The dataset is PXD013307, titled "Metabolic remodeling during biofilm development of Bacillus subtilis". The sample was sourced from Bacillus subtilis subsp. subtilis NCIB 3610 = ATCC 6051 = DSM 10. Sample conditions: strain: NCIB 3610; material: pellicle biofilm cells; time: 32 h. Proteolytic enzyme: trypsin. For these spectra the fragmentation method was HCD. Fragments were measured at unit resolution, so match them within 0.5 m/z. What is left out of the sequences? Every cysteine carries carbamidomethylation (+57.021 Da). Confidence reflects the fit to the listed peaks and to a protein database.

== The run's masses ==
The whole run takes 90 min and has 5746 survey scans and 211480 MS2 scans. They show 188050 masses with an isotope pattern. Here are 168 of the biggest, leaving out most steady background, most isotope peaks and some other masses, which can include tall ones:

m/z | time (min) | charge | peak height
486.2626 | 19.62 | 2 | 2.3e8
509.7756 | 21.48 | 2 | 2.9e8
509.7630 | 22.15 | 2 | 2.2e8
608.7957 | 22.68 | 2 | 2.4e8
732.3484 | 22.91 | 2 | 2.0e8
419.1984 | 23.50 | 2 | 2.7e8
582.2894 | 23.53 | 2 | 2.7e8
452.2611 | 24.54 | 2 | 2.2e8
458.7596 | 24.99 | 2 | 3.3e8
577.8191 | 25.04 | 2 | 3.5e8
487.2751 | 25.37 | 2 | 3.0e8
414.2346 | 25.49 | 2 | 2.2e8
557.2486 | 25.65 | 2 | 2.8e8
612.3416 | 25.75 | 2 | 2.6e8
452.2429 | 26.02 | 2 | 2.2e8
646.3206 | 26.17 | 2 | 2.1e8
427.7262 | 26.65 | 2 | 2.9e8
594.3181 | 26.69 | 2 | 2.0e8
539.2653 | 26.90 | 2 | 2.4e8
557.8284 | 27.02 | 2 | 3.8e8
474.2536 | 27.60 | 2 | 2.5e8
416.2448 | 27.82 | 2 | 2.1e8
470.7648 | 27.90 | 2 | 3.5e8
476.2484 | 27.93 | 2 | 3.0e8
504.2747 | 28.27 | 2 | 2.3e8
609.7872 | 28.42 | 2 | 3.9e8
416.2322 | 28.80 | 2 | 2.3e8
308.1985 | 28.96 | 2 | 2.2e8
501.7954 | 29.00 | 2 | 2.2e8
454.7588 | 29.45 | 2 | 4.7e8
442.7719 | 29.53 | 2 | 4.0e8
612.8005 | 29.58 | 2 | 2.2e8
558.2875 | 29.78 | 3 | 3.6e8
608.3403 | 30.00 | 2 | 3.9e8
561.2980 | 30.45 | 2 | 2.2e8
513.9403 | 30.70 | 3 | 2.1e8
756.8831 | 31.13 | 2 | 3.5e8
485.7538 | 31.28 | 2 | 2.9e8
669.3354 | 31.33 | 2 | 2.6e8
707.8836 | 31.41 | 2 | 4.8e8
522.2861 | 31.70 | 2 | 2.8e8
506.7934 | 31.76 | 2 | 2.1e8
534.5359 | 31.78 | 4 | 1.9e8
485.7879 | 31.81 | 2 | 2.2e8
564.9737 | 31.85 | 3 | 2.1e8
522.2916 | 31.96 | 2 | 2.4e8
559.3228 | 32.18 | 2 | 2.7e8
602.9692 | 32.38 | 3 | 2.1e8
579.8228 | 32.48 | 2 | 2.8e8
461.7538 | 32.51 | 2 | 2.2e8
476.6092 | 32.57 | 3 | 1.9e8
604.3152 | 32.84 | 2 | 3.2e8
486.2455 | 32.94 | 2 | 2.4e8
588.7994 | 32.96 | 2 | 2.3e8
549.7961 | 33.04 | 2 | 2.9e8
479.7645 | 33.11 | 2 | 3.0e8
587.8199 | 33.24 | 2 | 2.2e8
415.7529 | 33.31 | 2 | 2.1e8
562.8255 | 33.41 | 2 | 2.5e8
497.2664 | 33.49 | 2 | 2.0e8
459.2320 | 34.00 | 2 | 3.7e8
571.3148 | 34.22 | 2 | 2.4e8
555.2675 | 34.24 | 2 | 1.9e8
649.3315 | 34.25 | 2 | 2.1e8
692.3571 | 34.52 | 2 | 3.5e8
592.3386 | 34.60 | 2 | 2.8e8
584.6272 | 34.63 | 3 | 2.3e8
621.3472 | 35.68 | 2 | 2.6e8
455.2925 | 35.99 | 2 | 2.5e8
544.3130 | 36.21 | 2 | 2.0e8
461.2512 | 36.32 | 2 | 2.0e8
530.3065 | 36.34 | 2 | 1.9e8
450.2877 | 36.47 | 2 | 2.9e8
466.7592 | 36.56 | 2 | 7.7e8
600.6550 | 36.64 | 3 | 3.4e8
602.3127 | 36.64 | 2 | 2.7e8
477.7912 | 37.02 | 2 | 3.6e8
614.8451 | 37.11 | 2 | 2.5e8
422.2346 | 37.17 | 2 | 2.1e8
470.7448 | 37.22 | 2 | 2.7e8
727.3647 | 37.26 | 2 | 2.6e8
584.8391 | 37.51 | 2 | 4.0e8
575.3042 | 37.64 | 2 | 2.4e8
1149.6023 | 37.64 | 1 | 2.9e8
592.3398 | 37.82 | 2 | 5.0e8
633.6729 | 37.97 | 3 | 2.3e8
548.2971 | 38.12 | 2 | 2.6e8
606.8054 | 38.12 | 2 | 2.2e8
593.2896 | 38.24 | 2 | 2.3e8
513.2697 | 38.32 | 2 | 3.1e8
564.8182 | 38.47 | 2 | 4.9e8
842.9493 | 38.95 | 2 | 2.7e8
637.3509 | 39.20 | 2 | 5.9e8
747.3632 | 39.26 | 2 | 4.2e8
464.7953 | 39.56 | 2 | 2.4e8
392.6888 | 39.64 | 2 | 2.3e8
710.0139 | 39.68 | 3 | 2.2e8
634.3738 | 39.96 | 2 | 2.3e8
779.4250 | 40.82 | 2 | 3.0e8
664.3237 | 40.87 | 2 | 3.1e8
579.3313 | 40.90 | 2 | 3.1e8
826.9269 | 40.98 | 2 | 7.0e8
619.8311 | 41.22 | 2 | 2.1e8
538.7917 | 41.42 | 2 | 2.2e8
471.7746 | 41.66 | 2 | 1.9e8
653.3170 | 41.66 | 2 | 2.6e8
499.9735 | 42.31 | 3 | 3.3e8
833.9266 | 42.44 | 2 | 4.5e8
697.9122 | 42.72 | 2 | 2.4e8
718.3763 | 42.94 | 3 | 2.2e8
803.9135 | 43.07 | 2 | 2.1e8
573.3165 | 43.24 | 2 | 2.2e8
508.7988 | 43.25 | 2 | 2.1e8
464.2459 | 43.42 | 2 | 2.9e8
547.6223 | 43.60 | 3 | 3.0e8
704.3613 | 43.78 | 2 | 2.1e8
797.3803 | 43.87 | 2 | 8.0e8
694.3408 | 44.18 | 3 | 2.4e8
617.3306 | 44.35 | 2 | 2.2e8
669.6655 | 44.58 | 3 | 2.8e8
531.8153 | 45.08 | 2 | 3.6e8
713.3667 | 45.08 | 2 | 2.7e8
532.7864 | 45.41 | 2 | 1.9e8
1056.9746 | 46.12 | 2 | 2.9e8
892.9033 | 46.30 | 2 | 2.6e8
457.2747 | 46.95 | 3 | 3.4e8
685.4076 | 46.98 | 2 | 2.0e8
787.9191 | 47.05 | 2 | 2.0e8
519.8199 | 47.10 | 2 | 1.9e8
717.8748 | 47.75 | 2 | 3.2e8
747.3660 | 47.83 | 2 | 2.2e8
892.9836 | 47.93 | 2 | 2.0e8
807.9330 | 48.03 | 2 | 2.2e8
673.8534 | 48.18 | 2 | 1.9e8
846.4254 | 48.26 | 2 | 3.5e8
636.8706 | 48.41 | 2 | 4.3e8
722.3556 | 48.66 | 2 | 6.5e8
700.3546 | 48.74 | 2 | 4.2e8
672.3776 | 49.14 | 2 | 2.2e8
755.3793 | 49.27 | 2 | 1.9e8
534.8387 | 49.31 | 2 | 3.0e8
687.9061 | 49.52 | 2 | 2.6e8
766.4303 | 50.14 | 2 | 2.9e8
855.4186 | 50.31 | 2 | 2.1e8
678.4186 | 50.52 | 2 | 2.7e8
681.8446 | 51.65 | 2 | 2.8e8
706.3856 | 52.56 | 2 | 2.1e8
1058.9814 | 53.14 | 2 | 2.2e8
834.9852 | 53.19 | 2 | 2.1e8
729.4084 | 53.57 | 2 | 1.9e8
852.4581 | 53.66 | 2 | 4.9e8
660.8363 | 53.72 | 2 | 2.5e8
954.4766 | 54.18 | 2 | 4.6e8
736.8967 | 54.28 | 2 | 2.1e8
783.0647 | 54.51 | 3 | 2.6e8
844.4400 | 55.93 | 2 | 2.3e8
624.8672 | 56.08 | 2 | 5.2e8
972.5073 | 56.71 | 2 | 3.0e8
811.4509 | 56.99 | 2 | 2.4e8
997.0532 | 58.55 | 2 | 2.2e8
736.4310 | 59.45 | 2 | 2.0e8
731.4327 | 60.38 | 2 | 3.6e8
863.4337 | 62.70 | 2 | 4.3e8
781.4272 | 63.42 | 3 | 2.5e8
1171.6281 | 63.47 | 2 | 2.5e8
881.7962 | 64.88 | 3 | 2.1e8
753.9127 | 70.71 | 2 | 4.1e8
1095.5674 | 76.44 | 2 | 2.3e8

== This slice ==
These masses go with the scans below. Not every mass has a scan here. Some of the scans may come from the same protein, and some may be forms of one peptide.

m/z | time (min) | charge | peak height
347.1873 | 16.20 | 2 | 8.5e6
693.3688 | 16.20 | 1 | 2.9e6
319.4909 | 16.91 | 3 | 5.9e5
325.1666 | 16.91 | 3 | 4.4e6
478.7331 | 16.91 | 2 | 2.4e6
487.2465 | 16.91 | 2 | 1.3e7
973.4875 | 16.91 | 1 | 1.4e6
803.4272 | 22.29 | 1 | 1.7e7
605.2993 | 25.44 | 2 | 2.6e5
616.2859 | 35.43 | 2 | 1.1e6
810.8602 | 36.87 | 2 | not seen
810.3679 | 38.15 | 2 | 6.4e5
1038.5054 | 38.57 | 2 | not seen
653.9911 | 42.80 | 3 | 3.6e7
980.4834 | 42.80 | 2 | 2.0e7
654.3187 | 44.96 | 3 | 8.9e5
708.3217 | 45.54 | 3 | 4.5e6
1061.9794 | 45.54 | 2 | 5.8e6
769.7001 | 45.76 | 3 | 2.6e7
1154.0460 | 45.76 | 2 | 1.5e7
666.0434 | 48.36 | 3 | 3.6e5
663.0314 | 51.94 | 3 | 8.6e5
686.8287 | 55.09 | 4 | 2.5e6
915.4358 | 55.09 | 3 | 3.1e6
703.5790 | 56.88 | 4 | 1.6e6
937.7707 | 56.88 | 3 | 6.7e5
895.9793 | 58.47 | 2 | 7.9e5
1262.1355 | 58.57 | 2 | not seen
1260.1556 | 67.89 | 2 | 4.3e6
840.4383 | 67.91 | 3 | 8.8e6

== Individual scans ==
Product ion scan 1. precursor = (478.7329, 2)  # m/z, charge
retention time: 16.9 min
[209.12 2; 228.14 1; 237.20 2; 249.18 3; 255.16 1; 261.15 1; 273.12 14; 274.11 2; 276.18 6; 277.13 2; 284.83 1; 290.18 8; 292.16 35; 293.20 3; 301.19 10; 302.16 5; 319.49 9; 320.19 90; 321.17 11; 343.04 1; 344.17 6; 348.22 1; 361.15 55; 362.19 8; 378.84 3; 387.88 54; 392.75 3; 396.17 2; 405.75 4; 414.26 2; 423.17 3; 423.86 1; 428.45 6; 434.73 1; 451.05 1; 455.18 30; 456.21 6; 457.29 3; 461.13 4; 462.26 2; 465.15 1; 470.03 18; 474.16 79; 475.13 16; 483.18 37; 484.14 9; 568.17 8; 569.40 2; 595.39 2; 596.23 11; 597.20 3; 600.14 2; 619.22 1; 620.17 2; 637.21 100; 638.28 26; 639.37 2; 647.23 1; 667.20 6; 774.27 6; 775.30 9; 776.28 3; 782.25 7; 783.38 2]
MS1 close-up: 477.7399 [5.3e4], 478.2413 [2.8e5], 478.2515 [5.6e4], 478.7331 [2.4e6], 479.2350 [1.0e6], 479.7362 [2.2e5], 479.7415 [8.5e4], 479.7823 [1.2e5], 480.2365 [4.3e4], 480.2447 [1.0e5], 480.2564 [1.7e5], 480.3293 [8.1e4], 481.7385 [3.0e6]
Ranking:
  (pyro)-QAHYIADR (secure)
From: Putative aldehyde dehydrogenase DhaS (dhaS, O34660)
Explained peaks:
- 273.12: y2-NH3+
- 290.18: y2+
- 292.16: a3+
- 319.49: y5++
- 320.19: b3+
- 344.17: y3-NH3+
- 361.15: y3+
- 362.19: y3+ isotope
- 387.88: y6++
- 423.17: y7++
- 470.03: precursor-H2O++
- 474.16: y4+
- 475.13: y4+ isotope
- 483.18: b4+
- 484.14: b4+ isotope
- 568.17: a5+
- 596.23: b5+
- 597.20: b5+ isotope
- 637.21: y5+
- 638.28: y5+ isotope
- 667.20: b6+
- 774.27: y6+
- 782.25: b7+
- 783.38: b7+ isotope

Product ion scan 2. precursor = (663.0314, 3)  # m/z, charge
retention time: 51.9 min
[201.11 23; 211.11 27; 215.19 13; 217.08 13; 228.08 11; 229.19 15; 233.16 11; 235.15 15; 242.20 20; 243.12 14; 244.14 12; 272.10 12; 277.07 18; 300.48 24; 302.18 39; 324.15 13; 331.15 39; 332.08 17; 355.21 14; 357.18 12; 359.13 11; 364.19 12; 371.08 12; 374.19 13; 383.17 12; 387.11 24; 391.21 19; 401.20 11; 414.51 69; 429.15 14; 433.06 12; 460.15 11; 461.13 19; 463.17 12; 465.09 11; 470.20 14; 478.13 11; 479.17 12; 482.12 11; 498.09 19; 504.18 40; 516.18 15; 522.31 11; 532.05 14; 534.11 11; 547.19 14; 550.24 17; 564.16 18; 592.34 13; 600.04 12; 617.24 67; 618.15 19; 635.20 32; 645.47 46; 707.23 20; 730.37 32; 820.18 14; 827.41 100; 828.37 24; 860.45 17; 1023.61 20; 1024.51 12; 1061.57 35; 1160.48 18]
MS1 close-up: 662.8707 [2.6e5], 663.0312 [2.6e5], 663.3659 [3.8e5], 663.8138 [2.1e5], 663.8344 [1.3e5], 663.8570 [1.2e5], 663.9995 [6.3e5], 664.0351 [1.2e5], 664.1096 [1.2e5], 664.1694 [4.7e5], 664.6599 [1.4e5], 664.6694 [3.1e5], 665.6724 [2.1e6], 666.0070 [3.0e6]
Ranking:
  LKLPSDEYDVPLLITDR (probable)
From: Laccase (cotA, P07788)
Explained peaks:
- 242.20: b2+
- 272.10: y2-H2O+
- 355.21: b3+
- 391.21: y3+
- 414.51: y7++
- 504.18: y4+
- 522.31: b9-H2O++ or b5-NH3+
- 617.24: y5+
- 618.15: y5+ isotope
- 730.37: y6+
- 827.41: y7+
- 828.37: y7+ isotope
- 1061.57: b9+
- 1160.48: b10+

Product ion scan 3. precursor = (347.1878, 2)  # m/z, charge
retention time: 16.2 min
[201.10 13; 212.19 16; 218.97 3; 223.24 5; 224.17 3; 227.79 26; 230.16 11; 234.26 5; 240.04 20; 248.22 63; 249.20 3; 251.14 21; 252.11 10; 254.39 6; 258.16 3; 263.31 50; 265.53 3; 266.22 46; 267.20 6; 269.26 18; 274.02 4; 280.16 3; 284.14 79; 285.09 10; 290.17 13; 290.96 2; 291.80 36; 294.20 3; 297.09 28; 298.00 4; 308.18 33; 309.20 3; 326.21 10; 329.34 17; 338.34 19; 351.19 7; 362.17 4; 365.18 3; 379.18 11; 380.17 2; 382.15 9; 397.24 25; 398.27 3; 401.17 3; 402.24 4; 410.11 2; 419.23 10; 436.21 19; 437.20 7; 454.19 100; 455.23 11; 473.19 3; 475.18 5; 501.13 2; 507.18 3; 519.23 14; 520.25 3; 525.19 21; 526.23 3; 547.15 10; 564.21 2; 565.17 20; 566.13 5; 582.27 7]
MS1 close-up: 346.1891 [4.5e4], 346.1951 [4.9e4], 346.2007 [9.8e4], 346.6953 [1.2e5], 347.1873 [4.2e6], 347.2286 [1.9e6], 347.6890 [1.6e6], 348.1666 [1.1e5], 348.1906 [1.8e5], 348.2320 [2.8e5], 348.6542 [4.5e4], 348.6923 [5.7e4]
Ranking:
  (pyro)-QGAGLHK (secure)
From: Putative aldehyde dehydrogenase DhaS (dhaS, O34660)
Explained peaks:
- 227.79: y4++
- 240.04: b3+
- 263.31: y5++
- 266.22: y2-H2O+
- 284.14: y2+
- 291.80: y6++
- 297.09: b4+
- 338.34: precursor-H2O++
- 379.18: y3-H2O+
- 397.24: y3+
- 398.27: y3+ isotope
- 410.11: b5+
- 454.19: y4+
- 455.23: y4+ isotope
- 519.23: a6+
- 525.19: y5+
- 526.23: y5+ isotope
- 547.15: b6+
- 582.27: y6+

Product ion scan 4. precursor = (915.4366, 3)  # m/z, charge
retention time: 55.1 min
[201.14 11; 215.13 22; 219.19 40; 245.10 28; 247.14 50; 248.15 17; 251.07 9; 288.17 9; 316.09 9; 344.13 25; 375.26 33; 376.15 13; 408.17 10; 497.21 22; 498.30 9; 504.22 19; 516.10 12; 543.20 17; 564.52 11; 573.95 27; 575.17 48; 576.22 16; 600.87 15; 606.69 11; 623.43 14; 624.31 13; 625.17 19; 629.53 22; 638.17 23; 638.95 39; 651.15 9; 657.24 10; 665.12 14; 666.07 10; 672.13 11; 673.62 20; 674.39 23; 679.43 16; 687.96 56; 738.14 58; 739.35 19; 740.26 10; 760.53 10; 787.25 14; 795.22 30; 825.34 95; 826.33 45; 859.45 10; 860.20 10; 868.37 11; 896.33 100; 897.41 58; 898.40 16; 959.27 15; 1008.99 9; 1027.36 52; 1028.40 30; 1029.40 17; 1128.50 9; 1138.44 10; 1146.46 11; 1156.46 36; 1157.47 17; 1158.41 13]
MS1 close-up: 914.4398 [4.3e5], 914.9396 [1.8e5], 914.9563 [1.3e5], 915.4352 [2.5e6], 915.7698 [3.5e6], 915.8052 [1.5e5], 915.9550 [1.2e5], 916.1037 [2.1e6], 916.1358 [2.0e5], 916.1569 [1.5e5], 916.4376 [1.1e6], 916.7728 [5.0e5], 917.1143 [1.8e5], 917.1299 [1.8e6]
Ranking:
  VFIHKDQYDEVVDEMASYAESLR (secure)
From: Putative aldehyde dehydrogenase DhaS (dhaS, O34660)
Explained peaks:
- 219.19: a2+
- 247.14: b2+
- 288.17: y2+
- 375.26: y3+
- 497.21: b4+
- 498.30: b4+ isotope
- 504.22: y4+
- 516.10: b8++
- 573.95: b9++
- 575.17: y5+
- 576.22: y5+ isotope
- 638.17: b10++
- 687.96: b11++
- 738.14: y6+
- 825.34: y7+
- 826.33: y7+ isotope
- 859.45: b14++
- 868.37: b7+
- 896.33: y8+
- 897.41: y8+ isotope
- 1027.36: y9+
- 1028.40: y9+ isotope
- 1128.50: b9-H2O+
- 1138.44: y10-H2O+
- 1146.46: b9+
- 1156.46: y10+
- 1157.47: y10+ isotope

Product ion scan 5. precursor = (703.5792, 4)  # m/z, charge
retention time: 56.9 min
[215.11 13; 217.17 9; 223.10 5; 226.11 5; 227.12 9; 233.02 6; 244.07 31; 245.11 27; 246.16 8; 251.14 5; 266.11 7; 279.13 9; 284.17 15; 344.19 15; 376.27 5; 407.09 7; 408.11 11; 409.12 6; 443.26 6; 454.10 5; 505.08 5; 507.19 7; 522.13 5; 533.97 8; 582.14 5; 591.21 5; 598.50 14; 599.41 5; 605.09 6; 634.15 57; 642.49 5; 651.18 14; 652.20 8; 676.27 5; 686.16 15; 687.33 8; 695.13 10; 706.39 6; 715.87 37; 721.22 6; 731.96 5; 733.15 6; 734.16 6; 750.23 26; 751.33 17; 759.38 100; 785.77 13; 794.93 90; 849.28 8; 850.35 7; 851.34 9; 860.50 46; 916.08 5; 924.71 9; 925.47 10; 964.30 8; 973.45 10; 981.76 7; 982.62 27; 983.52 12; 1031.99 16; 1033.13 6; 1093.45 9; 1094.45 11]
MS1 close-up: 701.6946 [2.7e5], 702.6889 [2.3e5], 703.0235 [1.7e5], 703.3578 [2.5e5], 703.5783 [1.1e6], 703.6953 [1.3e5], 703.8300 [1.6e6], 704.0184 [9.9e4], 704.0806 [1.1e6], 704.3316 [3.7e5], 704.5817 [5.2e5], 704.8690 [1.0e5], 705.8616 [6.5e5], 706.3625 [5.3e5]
Compared with scan 3, the neutral mass is about 2117.93 Da heavier. The peaks in common include scan 3's y2+, y4+ and y6+.
Ranking:
  DQYDEVVDEMASYAESLRQGAGLHK (secure)
From: Putative aldehyde dehydrogenase DhaS (dhaS, O34660)
Explained peaks:
- 226.11: b2-H2O+
- 227.12: b2-NH3+
- 244.07: b2+
- 266.11: y2-H2O+
- 284.17: y2+
- 407.09: b3+
- 454.10: y4+
- 505.08: b4-NH3+
- 507.19: y5-H2O+
- 522.13: b4+
- 533.97: y10++
- 582.14: y6+
- 598.50: y11++
- 634.15: y12++
- 651.18: b5+
- 706.39: y13-H2O++
- 715.87: y13++
- 733.15: b6-NH3+
- 750.23: b6+
- 759.38: y14++
- 849.28: b7+
- 924.71: y17++
- 964.30: b8+
- 1031.99: y19++
- 1093.45: b9+

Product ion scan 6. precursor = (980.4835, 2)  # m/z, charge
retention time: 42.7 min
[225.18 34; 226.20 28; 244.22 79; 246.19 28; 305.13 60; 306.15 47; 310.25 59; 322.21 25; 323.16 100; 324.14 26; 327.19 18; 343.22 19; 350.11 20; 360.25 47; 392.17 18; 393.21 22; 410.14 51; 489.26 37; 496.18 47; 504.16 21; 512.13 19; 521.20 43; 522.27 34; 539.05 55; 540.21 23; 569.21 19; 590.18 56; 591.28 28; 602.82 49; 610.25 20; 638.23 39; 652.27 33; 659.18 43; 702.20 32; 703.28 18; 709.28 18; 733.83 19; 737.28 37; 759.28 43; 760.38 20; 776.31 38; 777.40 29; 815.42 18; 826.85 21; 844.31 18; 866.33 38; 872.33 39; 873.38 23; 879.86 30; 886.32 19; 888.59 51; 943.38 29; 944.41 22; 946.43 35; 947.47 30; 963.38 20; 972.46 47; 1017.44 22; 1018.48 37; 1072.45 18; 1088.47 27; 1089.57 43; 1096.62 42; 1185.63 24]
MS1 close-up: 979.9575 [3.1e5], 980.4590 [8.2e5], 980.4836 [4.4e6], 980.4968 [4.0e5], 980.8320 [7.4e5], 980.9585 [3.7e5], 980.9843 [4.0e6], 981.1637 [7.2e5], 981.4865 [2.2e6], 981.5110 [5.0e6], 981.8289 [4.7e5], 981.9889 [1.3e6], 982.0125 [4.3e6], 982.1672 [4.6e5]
Ranking:
  ANHSEYGLAAGLWTENVK (secure)
From: Putative aldehyde dehydrogenase DhaS (dhaS, O34660)
Explained peaks:
- 246.19: y2+
- 305.13: b3-H2O+
- 323.16: b3+
- 360.25: y3+
- 392.17: b4-H2O+
- 393.21: b4-NH3+
- 410.14: b4+
- 489.26: y4+
- 521.20: b5-H2O+
- 539.05: b5+
- 540.21: b5+ isotope
- 590.18: y5+
- 591.28: y5+ isotope
- 702.20: b6+
- 703.28: b6+ isotope
- 759.28: b7+
- 760.38: b7+ isotope
- 776.31: y6+
- 844.31: a8+
- 872.33: b8+
- 873.38: b8+ isotope
- 943.38: b9+
- 944.41: b9+ isotope
- 946.43: y8+
- 1017.44: y9+
- 1088.47: y10+

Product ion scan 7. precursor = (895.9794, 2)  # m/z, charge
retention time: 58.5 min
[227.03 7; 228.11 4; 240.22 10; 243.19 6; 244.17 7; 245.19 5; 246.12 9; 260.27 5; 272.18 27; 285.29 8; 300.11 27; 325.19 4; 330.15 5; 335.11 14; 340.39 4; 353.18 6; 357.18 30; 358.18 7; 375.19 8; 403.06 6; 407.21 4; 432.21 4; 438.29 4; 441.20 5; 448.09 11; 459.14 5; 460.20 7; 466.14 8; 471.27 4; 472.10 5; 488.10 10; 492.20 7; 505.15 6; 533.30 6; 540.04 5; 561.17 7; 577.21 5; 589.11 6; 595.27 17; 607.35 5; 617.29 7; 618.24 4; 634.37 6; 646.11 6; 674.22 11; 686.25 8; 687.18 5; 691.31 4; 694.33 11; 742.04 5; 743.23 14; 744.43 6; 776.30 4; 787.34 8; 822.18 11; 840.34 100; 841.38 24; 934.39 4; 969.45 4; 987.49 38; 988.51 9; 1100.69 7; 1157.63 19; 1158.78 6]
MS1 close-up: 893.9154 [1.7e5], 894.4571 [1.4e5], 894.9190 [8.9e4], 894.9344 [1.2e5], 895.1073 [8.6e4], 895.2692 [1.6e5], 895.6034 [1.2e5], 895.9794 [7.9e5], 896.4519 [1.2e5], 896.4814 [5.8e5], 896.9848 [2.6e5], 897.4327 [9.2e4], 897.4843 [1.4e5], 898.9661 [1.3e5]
Ranking:
  LWGYNGLFPGPTIEVK (secure)
From: Laccase (cotA, P07788)
Explained peaks:
- 246.12: y2+
- 272.18: a2+
- 300.11: b2+
- 357.18: b3+
- 375.19: y3+
- 471.27: y4-NH3+
- 488.10: y4+
- 492.20: a4+
- 617.29: b5-NH3+
- 634.37: b5+
- 674.22: b6-NH3+
- 686.25: y6+
- 691.31: b6+
- 743.23: y7+
- 776.30: a7+
- 787.34: b7-NH3+
- 840.34: y8+
- 841.38: y8+ isotope
- 934.39: b8-NH3+
- 969.45: y9-H2O+
- 987.49: y9+
- 988.51: y9+ isotope
- 1100.69: y10+
- 1157.63: y11+
- 1158.78: y11+ isotope

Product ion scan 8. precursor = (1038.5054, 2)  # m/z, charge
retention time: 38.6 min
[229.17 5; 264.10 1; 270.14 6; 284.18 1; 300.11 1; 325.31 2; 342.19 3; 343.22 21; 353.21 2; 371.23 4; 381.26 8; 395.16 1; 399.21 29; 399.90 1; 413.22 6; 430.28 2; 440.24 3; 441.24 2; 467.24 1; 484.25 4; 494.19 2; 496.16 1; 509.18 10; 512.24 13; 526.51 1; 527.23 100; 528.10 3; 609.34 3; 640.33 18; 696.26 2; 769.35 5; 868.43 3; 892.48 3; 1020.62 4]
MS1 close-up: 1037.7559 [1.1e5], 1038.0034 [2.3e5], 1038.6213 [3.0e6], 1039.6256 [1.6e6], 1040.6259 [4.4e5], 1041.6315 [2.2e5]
Ranking: not identified

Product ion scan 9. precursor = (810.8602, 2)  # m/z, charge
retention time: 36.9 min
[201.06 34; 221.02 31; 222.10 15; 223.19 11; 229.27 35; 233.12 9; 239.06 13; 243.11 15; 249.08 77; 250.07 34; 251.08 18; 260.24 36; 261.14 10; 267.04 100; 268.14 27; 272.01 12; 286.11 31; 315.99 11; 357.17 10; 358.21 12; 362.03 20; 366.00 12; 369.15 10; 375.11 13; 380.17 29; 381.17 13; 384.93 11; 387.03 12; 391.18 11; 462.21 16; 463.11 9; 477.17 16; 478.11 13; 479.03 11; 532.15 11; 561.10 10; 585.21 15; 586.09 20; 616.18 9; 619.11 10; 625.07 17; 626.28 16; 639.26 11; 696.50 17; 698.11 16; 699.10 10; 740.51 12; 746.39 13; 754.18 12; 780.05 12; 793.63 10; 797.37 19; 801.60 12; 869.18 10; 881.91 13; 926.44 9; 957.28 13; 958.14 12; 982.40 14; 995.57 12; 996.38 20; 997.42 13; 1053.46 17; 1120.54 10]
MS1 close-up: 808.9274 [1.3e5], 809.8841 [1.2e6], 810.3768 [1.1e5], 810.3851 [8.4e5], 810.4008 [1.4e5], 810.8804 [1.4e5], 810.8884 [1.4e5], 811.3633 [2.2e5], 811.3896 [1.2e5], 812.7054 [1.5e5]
Ranking:
  EMGSYALDN(deam)YTEVK (favoured)
From: Putative aldehyde dehydrogenase DhaS (dhaS, O34660), if the peptide is right
Explained peaks:
- 233.12: a2+
- 243.11: b2-H2O+
- 357.17: y3-H2O+
- 358.21: y3-NH3+
- 375.11: y3+
- 387.03: b4-H2O+
- 639.26: b6+ or y5+
- 746.39: y13++
- 754.18: y6+
- 982.40: b9+ or y8+
- 1053.46: y9+

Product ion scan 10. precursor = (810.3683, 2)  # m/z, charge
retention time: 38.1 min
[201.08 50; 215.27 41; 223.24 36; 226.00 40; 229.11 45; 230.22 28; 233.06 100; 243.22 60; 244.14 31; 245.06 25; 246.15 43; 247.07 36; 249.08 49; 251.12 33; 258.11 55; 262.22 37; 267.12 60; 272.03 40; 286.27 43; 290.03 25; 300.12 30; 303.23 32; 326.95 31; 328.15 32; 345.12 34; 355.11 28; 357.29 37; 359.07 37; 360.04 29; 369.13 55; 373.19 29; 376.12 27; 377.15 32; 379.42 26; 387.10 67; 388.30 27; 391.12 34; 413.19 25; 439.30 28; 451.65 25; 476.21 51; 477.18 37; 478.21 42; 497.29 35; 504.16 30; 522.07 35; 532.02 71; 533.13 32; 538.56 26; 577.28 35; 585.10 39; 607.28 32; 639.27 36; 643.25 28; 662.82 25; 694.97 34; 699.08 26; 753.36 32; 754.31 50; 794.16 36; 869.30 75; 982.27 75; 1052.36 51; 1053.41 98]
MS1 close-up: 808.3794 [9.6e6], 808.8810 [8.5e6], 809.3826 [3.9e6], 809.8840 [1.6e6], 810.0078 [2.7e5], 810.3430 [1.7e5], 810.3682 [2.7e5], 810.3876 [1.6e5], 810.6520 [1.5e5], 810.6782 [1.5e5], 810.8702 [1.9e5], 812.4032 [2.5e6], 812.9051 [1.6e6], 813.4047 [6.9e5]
Ranking:
  EMGSYALDNYTEVK (probable)
From: Putative aldehyde dehydrogenase DhaS (dhaS, O34660)
Explained peaks:
- 233.06: a2+
- 246.15: y2+
- 290.03: a3+
- 300.12: b3-H2O+
- 387.10: b4-H2O+
- 476.21: y4+
- 639.27: y5+ or b6+
- 753.36: y6+
- 1052.36: y9+

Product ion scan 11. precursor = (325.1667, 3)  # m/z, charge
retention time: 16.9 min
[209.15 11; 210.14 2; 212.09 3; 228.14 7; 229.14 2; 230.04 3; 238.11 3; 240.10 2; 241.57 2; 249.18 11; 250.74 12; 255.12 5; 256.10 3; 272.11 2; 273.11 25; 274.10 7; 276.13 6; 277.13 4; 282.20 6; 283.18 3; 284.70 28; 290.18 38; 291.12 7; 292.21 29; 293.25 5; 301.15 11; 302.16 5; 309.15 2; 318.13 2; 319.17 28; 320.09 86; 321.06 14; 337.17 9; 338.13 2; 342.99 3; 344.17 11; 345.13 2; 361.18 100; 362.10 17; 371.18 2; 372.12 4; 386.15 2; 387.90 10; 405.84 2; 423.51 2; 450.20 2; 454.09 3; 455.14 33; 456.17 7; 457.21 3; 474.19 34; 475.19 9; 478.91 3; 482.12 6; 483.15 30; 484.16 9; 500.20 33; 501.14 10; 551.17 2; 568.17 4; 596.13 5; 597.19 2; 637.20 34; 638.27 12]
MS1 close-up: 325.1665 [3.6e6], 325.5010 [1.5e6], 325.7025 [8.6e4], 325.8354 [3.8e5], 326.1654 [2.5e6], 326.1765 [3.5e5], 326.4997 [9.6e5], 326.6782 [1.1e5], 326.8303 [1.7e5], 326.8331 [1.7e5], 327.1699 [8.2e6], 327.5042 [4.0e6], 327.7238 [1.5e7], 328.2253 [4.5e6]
Against scan 1, the neutral mass is about 17.03 Da heavier. Recurring here: scan 1's y2+, y3+, y4+, y5+ and y6++. Shifted by that mass: that scan's b3+ to 337.17, b4+ to 500.20.
Ranking:
  QAHYIADR (secure)
From: Putative aldehyde dehydrogenase DhaS (dhaS, O34660)
Explained peaks:
- 250.74: b4++
- 272.11: y2-H2O+
- 273.11: y2-NH3+
- 290.18: y2+
- 309.15: a3+
- 320.09: b3-NH3+
- 337.17: b3+
- 344.17: y3-NH3+
- 361.18: y3+
- 362.10: y3+ isotope
- 387.90: y6++
- 474.19: y4+
- 475.19: y4+ isotope
- 500.20: b4+
- 501.14: b4+ isotope
- 637.20: y5+
- 638.27: y5+ isotope

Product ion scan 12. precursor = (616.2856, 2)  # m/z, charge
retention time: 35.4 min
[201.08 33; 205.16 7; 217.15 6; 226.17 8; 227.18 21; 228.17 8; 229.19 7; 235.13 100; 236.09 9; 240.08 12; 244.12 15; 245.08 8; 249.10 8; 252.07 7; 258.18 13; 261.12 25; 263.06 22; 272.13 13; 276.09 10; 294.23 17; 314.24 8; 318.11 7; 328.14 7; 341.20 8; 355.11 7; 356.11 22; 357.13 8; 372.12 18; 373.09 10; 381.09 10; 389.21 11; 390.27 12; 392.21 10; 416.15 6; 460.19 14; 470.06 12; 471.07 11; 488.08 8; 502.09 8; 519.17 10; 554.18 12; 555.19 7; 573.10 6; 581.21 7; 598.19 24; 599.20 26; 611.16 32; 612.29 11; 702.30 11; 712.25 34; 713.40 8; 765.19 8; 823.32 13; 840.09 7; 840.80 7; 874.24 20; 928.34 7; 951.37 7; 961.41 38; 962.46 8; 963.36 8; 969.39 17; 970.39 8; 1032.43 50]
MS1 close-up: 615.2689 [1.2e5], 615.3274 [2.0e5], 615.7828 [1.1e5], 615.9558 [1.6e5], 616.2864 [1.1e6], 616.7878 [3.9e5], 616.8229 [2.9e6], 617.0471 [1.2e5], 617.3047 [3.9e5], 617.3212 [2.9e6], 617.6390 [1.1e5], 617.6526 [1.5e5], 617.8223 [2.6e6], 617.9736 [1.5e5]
Ranking:
  DFEQTGPYFK (secure)
From: Laccase (cotA, P07788)
Explained peaks:
- 235.13: a2+
- 263.06: b2+
- 276.09: y2-H2O+
- 294.23: y2+
- 392.21: b3+
- 502.09: b4-H2O+
- 554.18: y4+
- 611.16: y5+
- 612.29: y5+ isotope
- 712.25: y6+
- 713.40: y6+ isotope
- 823.32: y7-NH3+
- 951.37: y8-H2O+
- 969.39: y8+
- 970.39: y8+ isotope

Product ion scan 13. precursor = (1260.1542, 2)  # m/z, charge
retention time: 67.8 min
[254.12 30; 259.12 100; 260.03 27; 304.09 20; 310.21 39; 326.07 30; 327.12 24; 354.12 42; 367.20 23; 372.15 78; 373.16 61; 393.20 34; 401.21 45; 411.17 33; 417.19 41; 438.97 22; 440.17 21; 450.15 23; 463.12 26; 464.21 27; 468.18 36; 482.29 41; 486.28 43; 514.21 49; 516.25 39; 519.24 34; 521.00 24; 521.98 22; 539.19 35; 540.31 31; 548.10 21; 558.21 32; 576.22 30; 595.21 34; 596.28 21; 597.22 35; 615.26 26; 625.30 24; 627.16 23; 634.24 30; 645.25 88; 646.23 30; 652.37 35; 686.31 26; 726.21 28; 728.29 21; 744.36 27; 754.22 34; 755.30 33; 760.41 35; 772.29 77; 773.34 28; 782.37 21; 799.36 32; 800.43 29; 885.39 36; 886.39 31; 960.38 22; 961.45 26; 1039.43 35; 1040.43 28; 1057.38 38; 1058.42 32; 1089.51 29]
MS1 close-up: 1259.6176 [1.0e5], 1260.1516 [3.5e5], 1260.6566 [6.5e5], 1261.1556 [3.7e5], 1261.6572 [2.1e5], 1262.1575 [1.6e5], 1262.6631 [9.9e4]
Ranking:
  EEIFGPVLTAIPYETVDEVIER (secure)
From: Putative aldehyde dehydrogenase DhaS (dhaS, O34660)
Explained peaks:
- 259.12: b2+
- 304.09: y2+
- 354.12: b3-H2O+
- 372.15: b3+
- 417.19: y3+
- 516.25: y4+
- 519.24: b4+
- 558.21: b5-H2O+
- 576.22: b5+
- 645.25: y5+
- 646.23: y5+ isotope
- 744.36: a7+
- 760.41: y6+
- 772.29: b7+
- 773.34: b7+ isotope
- 885.39: b8+
- 960.38: y8+
- 1057.38: b10+
- 1058.42: b10+ isotope
- 1089.51: y9+

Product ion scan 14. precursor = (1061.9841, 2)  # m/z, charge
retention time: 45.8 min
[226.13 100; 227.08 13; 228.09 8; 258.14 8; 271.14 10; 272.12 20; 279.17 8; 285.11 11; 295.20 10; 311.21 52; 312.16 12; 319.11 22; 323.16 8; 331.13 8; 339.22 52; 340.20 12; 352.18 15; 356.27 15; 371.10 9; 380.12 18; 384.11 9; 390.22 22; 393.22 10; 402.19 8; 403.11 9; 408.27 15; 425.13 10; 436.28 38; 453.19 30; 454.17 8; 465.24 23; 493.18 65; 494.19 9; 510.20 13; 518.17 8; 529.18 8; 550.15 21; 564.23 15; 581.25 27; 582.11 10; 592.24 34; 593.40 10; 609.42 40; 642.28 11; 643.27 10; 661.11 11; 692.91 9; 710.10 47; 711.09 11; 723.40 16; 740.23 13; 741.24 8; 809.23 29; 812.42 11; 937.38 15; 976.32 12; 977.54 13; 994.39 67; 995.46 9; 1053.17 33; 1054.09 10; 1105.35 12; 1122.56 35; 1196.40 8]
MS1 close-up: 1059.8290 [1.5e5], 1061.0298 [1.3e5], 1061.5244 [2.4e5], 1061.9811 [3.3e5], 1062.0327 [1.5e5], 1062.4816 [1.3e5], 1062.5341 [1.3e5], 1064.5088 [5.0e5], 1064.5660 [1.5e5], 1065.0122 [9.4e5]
Ranking:
  PGALNGVMFNQGQVCCAGSR (secure)
From: Putative aldehyde dehydrogenase DhaS (dhaS, O34660)
Explained peaks:
- 226.13: b3+
- 311.21: a4+
- 319.11: y3+
- 339.22: b4+
- 390.22: y4+
- 436.28: b5-NH3+
- 453.19: b5+
- 454.17: b5+ isotope
- 493.18: b6-NH3+
- 494.19: b6-NH3+ isotope
- 510.20: b6+
- 550.15: y5+
- 581.25: a7+
- 592.24: b7-NH3+
- 593.40: b7-NH3+ isotope
- 609.42: b7+
- 710.10: y6+
- 711.09: y6+ isotope
- 723.40: b8-NH3+
- 740.23: b8+
- 741.24: b8+ isotope
- 809.23: y7+
- 937.38: y8+
- 994.39: y9+
- 995.46: y9+ isotope
- 1053.17: precursor-H2O++
- 1122.56: y10+

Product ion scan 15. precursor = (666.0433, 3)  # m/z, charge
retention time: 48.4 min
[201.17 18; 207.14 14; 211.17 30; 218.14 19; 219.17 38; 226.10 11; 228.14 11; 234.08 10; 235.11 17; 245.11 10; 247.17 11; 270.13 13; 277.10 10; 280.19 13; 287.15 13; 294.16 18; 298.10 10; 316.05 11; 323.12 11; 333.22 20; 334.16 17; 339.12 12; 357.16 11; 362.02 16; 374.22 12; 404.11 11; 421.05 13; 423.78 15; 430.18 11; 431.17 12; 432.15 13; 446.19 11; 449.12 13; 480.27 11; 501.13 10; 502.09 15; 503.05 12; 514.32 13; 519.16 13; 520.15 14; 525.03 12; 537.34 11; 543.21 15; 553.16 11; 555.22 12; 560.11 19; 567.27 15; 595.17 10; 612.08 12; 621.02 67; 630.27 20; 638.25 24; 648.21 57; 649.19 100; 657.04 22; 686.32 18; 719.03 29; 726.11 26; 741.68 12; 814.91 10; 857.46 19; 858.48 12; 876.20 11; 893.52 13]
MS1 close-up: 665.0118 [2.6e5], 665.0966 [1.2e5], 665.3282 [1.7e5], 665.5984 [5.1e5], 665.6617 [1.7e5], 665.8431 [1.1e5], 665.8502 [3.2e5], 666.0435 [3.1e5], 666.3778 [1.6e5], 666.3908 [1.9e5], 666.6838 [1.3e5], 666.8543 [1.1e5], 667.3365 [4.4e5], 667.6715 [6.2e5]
Ranking:
  FVDALPIPDTLKPVQQSK (uncertain)
From: Laccase (cotA, P07788), if the peptide is right
Explained peaks:
- 219.17: a2+
- 234.08: y2+
- 247.17: b2+
- 362.02: y3+ or b3+
- 621.02: y11++
- 686.32: y6+
- 726.11: y13++

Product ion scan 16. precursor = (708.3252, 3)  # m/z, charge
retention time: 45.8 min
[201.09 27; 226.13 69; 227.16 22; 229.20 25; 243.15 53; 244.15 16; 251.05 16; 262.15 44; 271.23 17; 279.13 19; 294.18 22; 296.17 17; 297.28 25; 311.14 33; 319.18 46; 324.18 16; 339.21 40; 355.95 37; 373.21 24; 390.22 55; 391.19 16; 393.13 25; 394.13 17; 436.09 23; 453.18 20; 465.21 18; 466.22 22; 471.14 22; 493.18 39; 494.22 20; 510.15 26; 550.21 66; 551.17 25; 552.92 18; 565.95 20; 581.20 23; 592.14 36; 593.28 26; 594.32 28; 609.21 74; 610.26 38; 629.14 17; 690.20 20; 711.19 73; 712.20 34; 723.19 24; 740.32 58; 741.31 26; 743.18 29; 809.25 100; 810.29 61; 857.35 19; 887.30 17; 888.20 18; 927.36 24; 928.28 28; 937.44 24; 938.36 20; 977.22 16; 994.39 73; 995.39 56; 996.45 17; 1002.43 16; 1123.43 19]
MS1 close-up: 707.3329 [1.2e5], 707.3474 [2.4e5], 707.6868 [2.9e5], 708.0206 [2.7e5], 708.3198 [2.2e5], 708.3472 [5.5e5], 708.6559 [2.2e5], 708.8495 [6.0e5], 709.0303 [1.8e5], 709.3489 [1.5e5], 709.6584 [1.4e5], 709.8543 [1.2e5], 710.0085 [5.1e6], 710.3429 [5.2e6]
Same neutral mass as scan 14, in a different charge state and at about the same time. Recurring here: scan 14's b7+, b8+, y3+, y4+, y5+, y7+, y8+ and y9+.
Ranking:
  PGALNGVMFNQGQVCCAGSR (secure)
From: Putative aldehyde dehydrogenase DhaS (dhaS, O34660)
Explained peaks:
- 226.13: b3+
- 262.15: y2+
- 319.18: y3+
- 339.21: b4+
- 373.21: y4-NH3+
- 390.22: y4+
- 391.19: y4+ isotope
- 453.18: b5+
- 493.18: b6-NH3+
- 510.15: b6+
- 550.21: y5+
- 551.17: y5+ isotope
- 609.21: b7+
- 610.26: b7+ isotope
- 740.32: b8+
- 741.31: b8+ isotope
- 809.25: y7+
- 810.29: y7+ isotope
- 887.30: b9+
- 937.44: y8+
- 994.39: y9+
- 995.39: y9+ isotope

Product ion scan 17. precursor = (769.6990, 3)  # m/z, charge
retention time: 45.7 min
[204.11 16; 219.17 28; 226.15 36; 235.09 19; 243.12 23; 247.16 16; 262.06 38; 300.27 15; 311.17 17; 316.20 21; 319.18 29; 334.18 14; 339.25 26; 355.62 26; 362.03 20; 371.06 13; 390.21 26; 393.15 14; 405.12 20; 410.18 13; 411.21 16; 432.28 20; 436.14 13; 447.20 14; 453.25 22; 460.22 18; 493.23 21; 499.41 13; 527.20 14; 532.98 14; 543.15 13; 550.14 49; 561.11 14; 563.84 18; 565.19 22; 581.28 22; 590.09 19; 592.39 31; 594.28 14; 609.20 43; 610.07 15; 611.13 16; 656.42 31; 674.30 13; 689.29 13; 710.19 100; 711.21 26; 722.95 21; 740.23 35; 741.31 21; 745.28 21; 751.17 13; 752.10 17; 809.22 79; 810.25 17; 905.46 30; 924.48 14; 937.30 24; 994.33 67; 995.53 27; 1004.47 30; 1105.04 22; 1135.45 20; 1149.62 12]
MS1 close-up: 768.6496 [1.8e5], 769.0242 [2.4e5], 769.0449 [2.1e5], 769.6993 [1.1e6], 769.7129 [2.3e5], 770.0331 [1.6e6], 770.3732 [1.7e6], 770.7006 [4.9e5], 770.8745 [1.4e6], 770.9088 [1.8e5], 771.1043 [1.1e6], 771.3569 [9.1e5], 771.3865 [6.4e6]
Relative to scan 16, the neutral mass is about 184.12 Da heavier. Recurring here: that scan's y2+, y3+, y4+, y5+, y7+, y8+ and y9+. Moved by the same mass: that scan's b3+ to 410.18 (b5+ here), b8+ to 924.48 (b10+ here).
Ranking:
  AIPGALNGVMFNQGQVCCAGSR (secure)
From: Putative aldehyde dehydrogenase DhaS (dhaS, O34660)
Explained peaks:
- 262.06: y2+
- 311.17: a4+
- 319.18: y3+
- 355.62: y6++
- 390.21: y4+
- 405.12: y7++
- 410.18: b5+
- 527.20: b11-H2O++
- 550.14: y5+
- 710.19: y6+
- 711.21: y6+ isotope
- 809.22: y7+
- 810.25: y7+ isotope
- 924.48: b10+
- 937.30: y8+
- 994.33: y9+
- 1004.47: y19-H2O++

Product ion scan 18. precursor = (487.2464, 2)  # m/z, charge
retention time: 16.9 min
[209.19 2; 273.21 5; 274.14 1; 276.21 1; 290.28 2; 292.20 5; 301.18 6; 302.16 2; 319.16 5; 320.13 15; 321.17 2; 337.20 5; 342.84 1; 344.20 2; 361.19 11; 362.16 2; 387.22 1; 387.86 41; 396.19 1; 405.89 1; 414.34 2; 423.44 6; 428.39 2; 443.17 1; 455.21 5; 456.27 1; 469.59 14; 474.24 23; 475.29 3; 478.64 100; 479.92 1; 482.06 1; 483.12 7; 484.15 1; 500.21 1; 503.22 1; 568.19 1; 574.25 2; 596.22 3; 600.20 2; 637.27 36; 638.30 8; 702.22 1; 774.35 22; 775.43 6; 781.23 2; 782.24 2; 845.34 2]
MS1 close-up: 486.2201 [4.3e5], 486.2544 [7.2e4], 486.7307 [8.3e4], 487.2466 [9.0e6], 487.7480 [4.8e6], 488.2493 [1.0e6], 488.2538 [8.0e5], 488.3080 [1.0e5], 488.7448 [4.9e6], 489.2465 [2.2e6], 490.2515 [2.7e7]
Same neutral mass as scan 11, in a different charge state and at about the same time. Recurring here: scan 11's b3+, y2+, y3+, y4+, y5+ and y6++.
Ranking:
  QAHYIADR (secure)
From: Putative aldehyde dehydrogenase DhaS (dhaS, O34660)
Explained peaks:
- 273.21: y2-NH3+
- 290.28: y2+
- 320.13: b3-NH3+
- 337.20: b3+
- 361.19: y3+
- 362.16: y3+ isotope
- 387.86: y6++
- 423.44: y7++
- 474.24: y4+
- 475.29: y4+ isotope
- 478.64: precursor-H2O++
- 483.12: b4-NH3+
- 484.15: b4-NH3+ isotope
- 596.22: b5-NH3+
- 637.27: y5+
- 638.30: y5+ isotope
- 774.35: y6+
- 775.43: y6+ isotope
- 782.24: b7-NH3+

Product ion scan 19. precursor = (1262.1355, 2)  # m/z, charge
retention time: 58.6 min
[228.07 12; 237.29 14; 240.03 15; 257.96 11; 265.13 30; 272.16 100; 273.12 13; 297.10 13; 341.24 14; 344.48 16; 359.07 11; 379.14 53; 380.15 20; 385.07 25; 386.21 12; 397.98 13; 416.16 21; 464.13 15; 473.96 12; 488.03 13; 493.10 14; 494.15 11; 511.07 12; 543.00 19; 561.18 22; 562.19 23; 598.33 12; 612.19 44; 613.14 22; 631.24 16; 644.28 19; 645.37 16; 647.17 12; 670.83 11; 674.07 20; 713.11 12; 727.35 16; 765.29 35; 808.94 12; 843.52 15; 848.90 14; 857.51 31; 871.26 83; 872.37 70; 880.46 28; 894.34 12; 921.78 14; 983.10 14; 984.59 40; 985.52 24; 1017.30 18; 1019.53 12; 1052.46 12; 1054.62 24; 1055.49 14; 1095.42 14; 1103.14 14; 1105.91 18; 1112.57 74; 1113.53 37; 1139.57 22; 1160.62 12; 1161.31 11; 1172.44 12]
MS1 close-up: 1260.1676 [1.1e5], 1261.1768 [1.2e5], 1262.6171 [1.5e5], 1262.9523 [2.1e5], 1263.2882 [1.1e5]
Ranking:
  TYNLSLDNGGDFIQIGSDGGLLPR via the M+1 peak (probable)
From: Laccase (cotA, P07788)
Explained peaks:
- 265.13: b2+
- 272.16: y2+
- 379.14: b3+
- 380.15: b3+ isotope
- 385.07: y3+
- 464.13: a4+
- 561.18: b5-H2O+
- 562.19: b5-NH3+
- 612.19: y6+
- 613.14: y6+ isotope
- 727.35: y7+
- 871.26: y9+
- 984.59: y10+
- 985.52: y10+ isotope
- 1017.30: b10-H2O+
- 1112.57: y11+
- 1113.53: y11+ isotope

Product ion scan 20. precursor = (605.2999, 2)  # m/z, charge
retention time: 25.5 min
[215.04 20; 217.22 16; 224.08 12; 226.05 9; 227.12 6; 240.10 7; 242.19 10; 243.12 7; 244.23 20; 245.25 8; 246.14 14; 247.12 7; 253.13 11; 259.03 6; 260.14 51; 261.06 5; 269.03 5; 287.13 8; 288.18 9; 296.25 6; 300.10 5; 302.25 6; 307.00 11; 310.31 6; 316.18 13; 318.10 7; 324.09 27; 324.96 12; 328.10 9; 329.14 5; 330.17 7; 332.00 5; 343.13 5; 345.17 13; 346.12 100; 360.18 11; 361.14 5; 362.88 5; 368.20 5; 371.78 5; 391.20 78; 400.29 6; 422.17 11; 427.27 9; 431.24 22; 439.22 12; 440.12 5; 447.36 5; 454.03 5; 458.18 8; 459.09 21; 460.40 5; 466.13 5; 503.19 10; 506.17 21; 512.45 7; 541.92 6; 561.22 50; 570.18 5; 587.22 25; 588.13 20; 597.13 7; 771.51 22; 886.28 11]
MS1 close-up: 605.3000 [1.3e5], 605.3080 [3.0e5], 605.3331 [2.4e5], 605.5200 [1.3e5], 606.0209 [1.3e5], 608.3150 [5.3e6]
Ranking:
  WHDPVTETPK (probable)
From: Laccase (cotA, P07788)
Explained peaks:
- 244.23: y2+
- 288.18: y5++
- 296.25: a2+
- 324.09: b2+
- 328.10: y3-NH3+
- 345.17: y3+
- 439.22: b3+
- 512.45: y9++
- 771.51: y7+
- 886.28: y8+

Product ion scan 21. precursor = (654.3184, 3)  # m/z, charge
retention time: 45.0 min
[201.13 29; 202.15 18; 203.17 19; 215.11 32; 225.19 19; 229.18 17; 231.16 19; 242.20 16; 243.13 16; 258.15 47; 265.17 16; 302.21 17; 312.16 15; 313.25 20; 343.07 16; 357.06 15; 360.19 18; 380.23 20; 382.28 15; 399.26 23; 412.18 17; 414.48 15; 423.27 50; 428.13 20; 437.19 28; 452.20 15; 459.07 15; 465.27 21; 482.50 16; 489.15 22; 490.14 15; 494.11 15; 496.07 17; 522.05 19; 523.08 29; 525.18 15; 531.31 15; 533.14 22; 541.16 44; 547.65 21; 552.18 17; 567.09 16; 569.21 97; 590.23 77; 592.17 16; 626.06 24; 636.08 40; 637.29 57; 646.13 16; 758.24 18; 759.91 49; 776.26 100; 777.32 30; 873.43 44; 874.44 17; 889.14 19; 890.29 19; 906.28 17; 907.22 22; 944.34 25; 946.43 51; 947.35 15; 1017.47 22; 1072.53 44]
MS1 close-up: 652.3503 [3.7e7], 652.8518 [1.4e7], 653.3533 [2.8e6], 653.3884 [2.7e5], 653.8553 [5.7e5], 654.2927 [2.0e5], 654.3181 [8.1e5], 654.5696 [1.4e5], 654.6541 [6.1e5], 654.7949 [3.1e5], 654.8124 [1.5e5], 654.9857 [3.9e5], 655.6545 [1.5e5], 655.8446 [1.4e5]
Compared with scan 6, the neutral mass is about 0.98 Da heavier. Shared peaks include scan 6's y3+, y4+, y5+, y6+, y8+ and y9+.
Ranking:
  AN(deam)HSEYGLAAGLWTENVK (probable)
From: Putative aldehyde dehydrogenase DhaS (dhaS, O34660)
Explained peaks:
- 360.19: y3+
- 437.19: b8++
- 489.15: y4+
- 522.05: b5-H2O+
- 523.08: b5-NH3+
- 590.23: y5+
- 758.24: y6-H2O+
- 776.26: y6+
- 777.32: y6+ isotope
- 873.43: b8+
- 874.44: b8+ isotope
- 944.34: b9+
- 946.43: y8+
- 947.35: y8+ isotope
- 1017.47: y9+
- 1072.53: b11+

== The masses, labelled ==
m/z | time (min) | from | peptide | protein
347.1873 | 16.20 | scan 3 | (pyro)-QGAGLHK | dhaS
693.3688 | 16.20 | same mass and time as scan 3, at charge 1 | (pyro)-QGAGLHK | dhaS
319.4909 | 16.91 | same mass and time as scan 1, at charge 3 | (pyro)-QAHYIADR | dhaS
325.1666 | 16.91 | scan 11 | QAHYIADR | dhaS
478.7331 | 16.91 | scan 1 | (pyro)-QAHYIADR | dhaS
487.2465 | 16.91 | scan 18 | QAHYIADR | dhaS
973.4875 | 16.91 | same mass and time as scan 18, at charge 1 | QAHYIADR | dhaS
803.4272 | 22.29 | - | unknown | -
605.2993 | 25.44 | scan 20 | WHDPVTETPK | cotA
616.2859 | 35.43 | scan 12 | DFEQTGPYFK | cotA
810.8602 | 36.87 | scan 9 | EMGSYALDN(deam)YTEVK (uncertain) | dhaS, if the peptide is right
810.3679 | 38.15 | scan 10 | EMGSYALDNYTEVK | dhaS
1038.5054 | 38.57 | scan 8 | unknown | -
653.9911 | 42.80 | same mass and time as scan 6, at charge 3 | ANHSEYGLAAGLWTENVK | dhaS
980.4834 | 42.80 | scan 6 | ANHSEYGLAAGLWTENVK | dhaS
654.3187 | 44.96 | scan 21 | AN(deam)HSEYGLAAGLWTENVK | dhaS
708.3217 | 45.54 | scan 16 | PGALNGVMFNQGQVCCAGSR | dhaS
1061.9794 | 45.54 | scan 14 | PGALNGVMFNQGQVCCAGSR | dhaS
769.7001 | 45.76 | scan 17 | AIPGALNGVMFNQGQVCCAGSR | dhaS
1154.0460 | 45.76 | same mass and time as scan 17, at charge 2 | AIPGALNGVMFNQGQVCCAGSR | dhaS
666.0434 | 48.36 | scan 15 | FVDALPIPDTLKPVQQSK (only a guess) | cotA, if the peptide is right
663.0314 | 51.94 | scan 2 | LKLPSDEYDVPLLITDR | cotA
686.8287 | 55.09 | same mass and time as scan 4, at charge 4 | VFIHKDQYDEVVDEMASYAESLR | dhaS
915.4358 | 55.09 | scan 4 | VFIHKDQYDEVVDEMASYAESLR | dhaS
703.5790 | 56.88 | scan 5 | DQYDEVVDEMASYAESLRQGAGLHK | dhaS
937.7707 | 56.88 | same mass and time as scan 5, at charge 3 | DQYDEVVDEMASYAESLRQGAGLHK | dhaS
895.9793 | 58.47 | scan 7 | LWGYNGLFPGPTIEVK | cotA
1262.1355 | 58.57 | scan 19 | TYNLSLDNGGDFIQIGSDGGLLPR via the M+1 peak | cotA
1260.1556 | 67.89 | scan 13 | EEIFGPVLTAIPYETVDEVIER | dhaS
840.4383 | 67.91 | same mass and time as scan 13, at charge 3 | EEIFGPVLTAIPYETVDEVIER | dhaS

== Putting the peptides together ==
- Scans 1, 3, 4, 5, 6, 10, 11, 13, 14, 16, 17, 18 and 21: 9 peptides of Putative aldehyde dehydrogenase DhaS (dhaS, O34660). These scans cover residues 284-335, 396-443 and 474-487 of its 495 residues. Scan 9 may belong here too.
- Scans 2, 7, 12, 19 and 20: 5 peptides of Laccase (cotA, P07788). These scans cover residues 48-63, 126-135, 182-198, 262-285 and 393-402 of its 513 residues. Scan 15 may belong here too.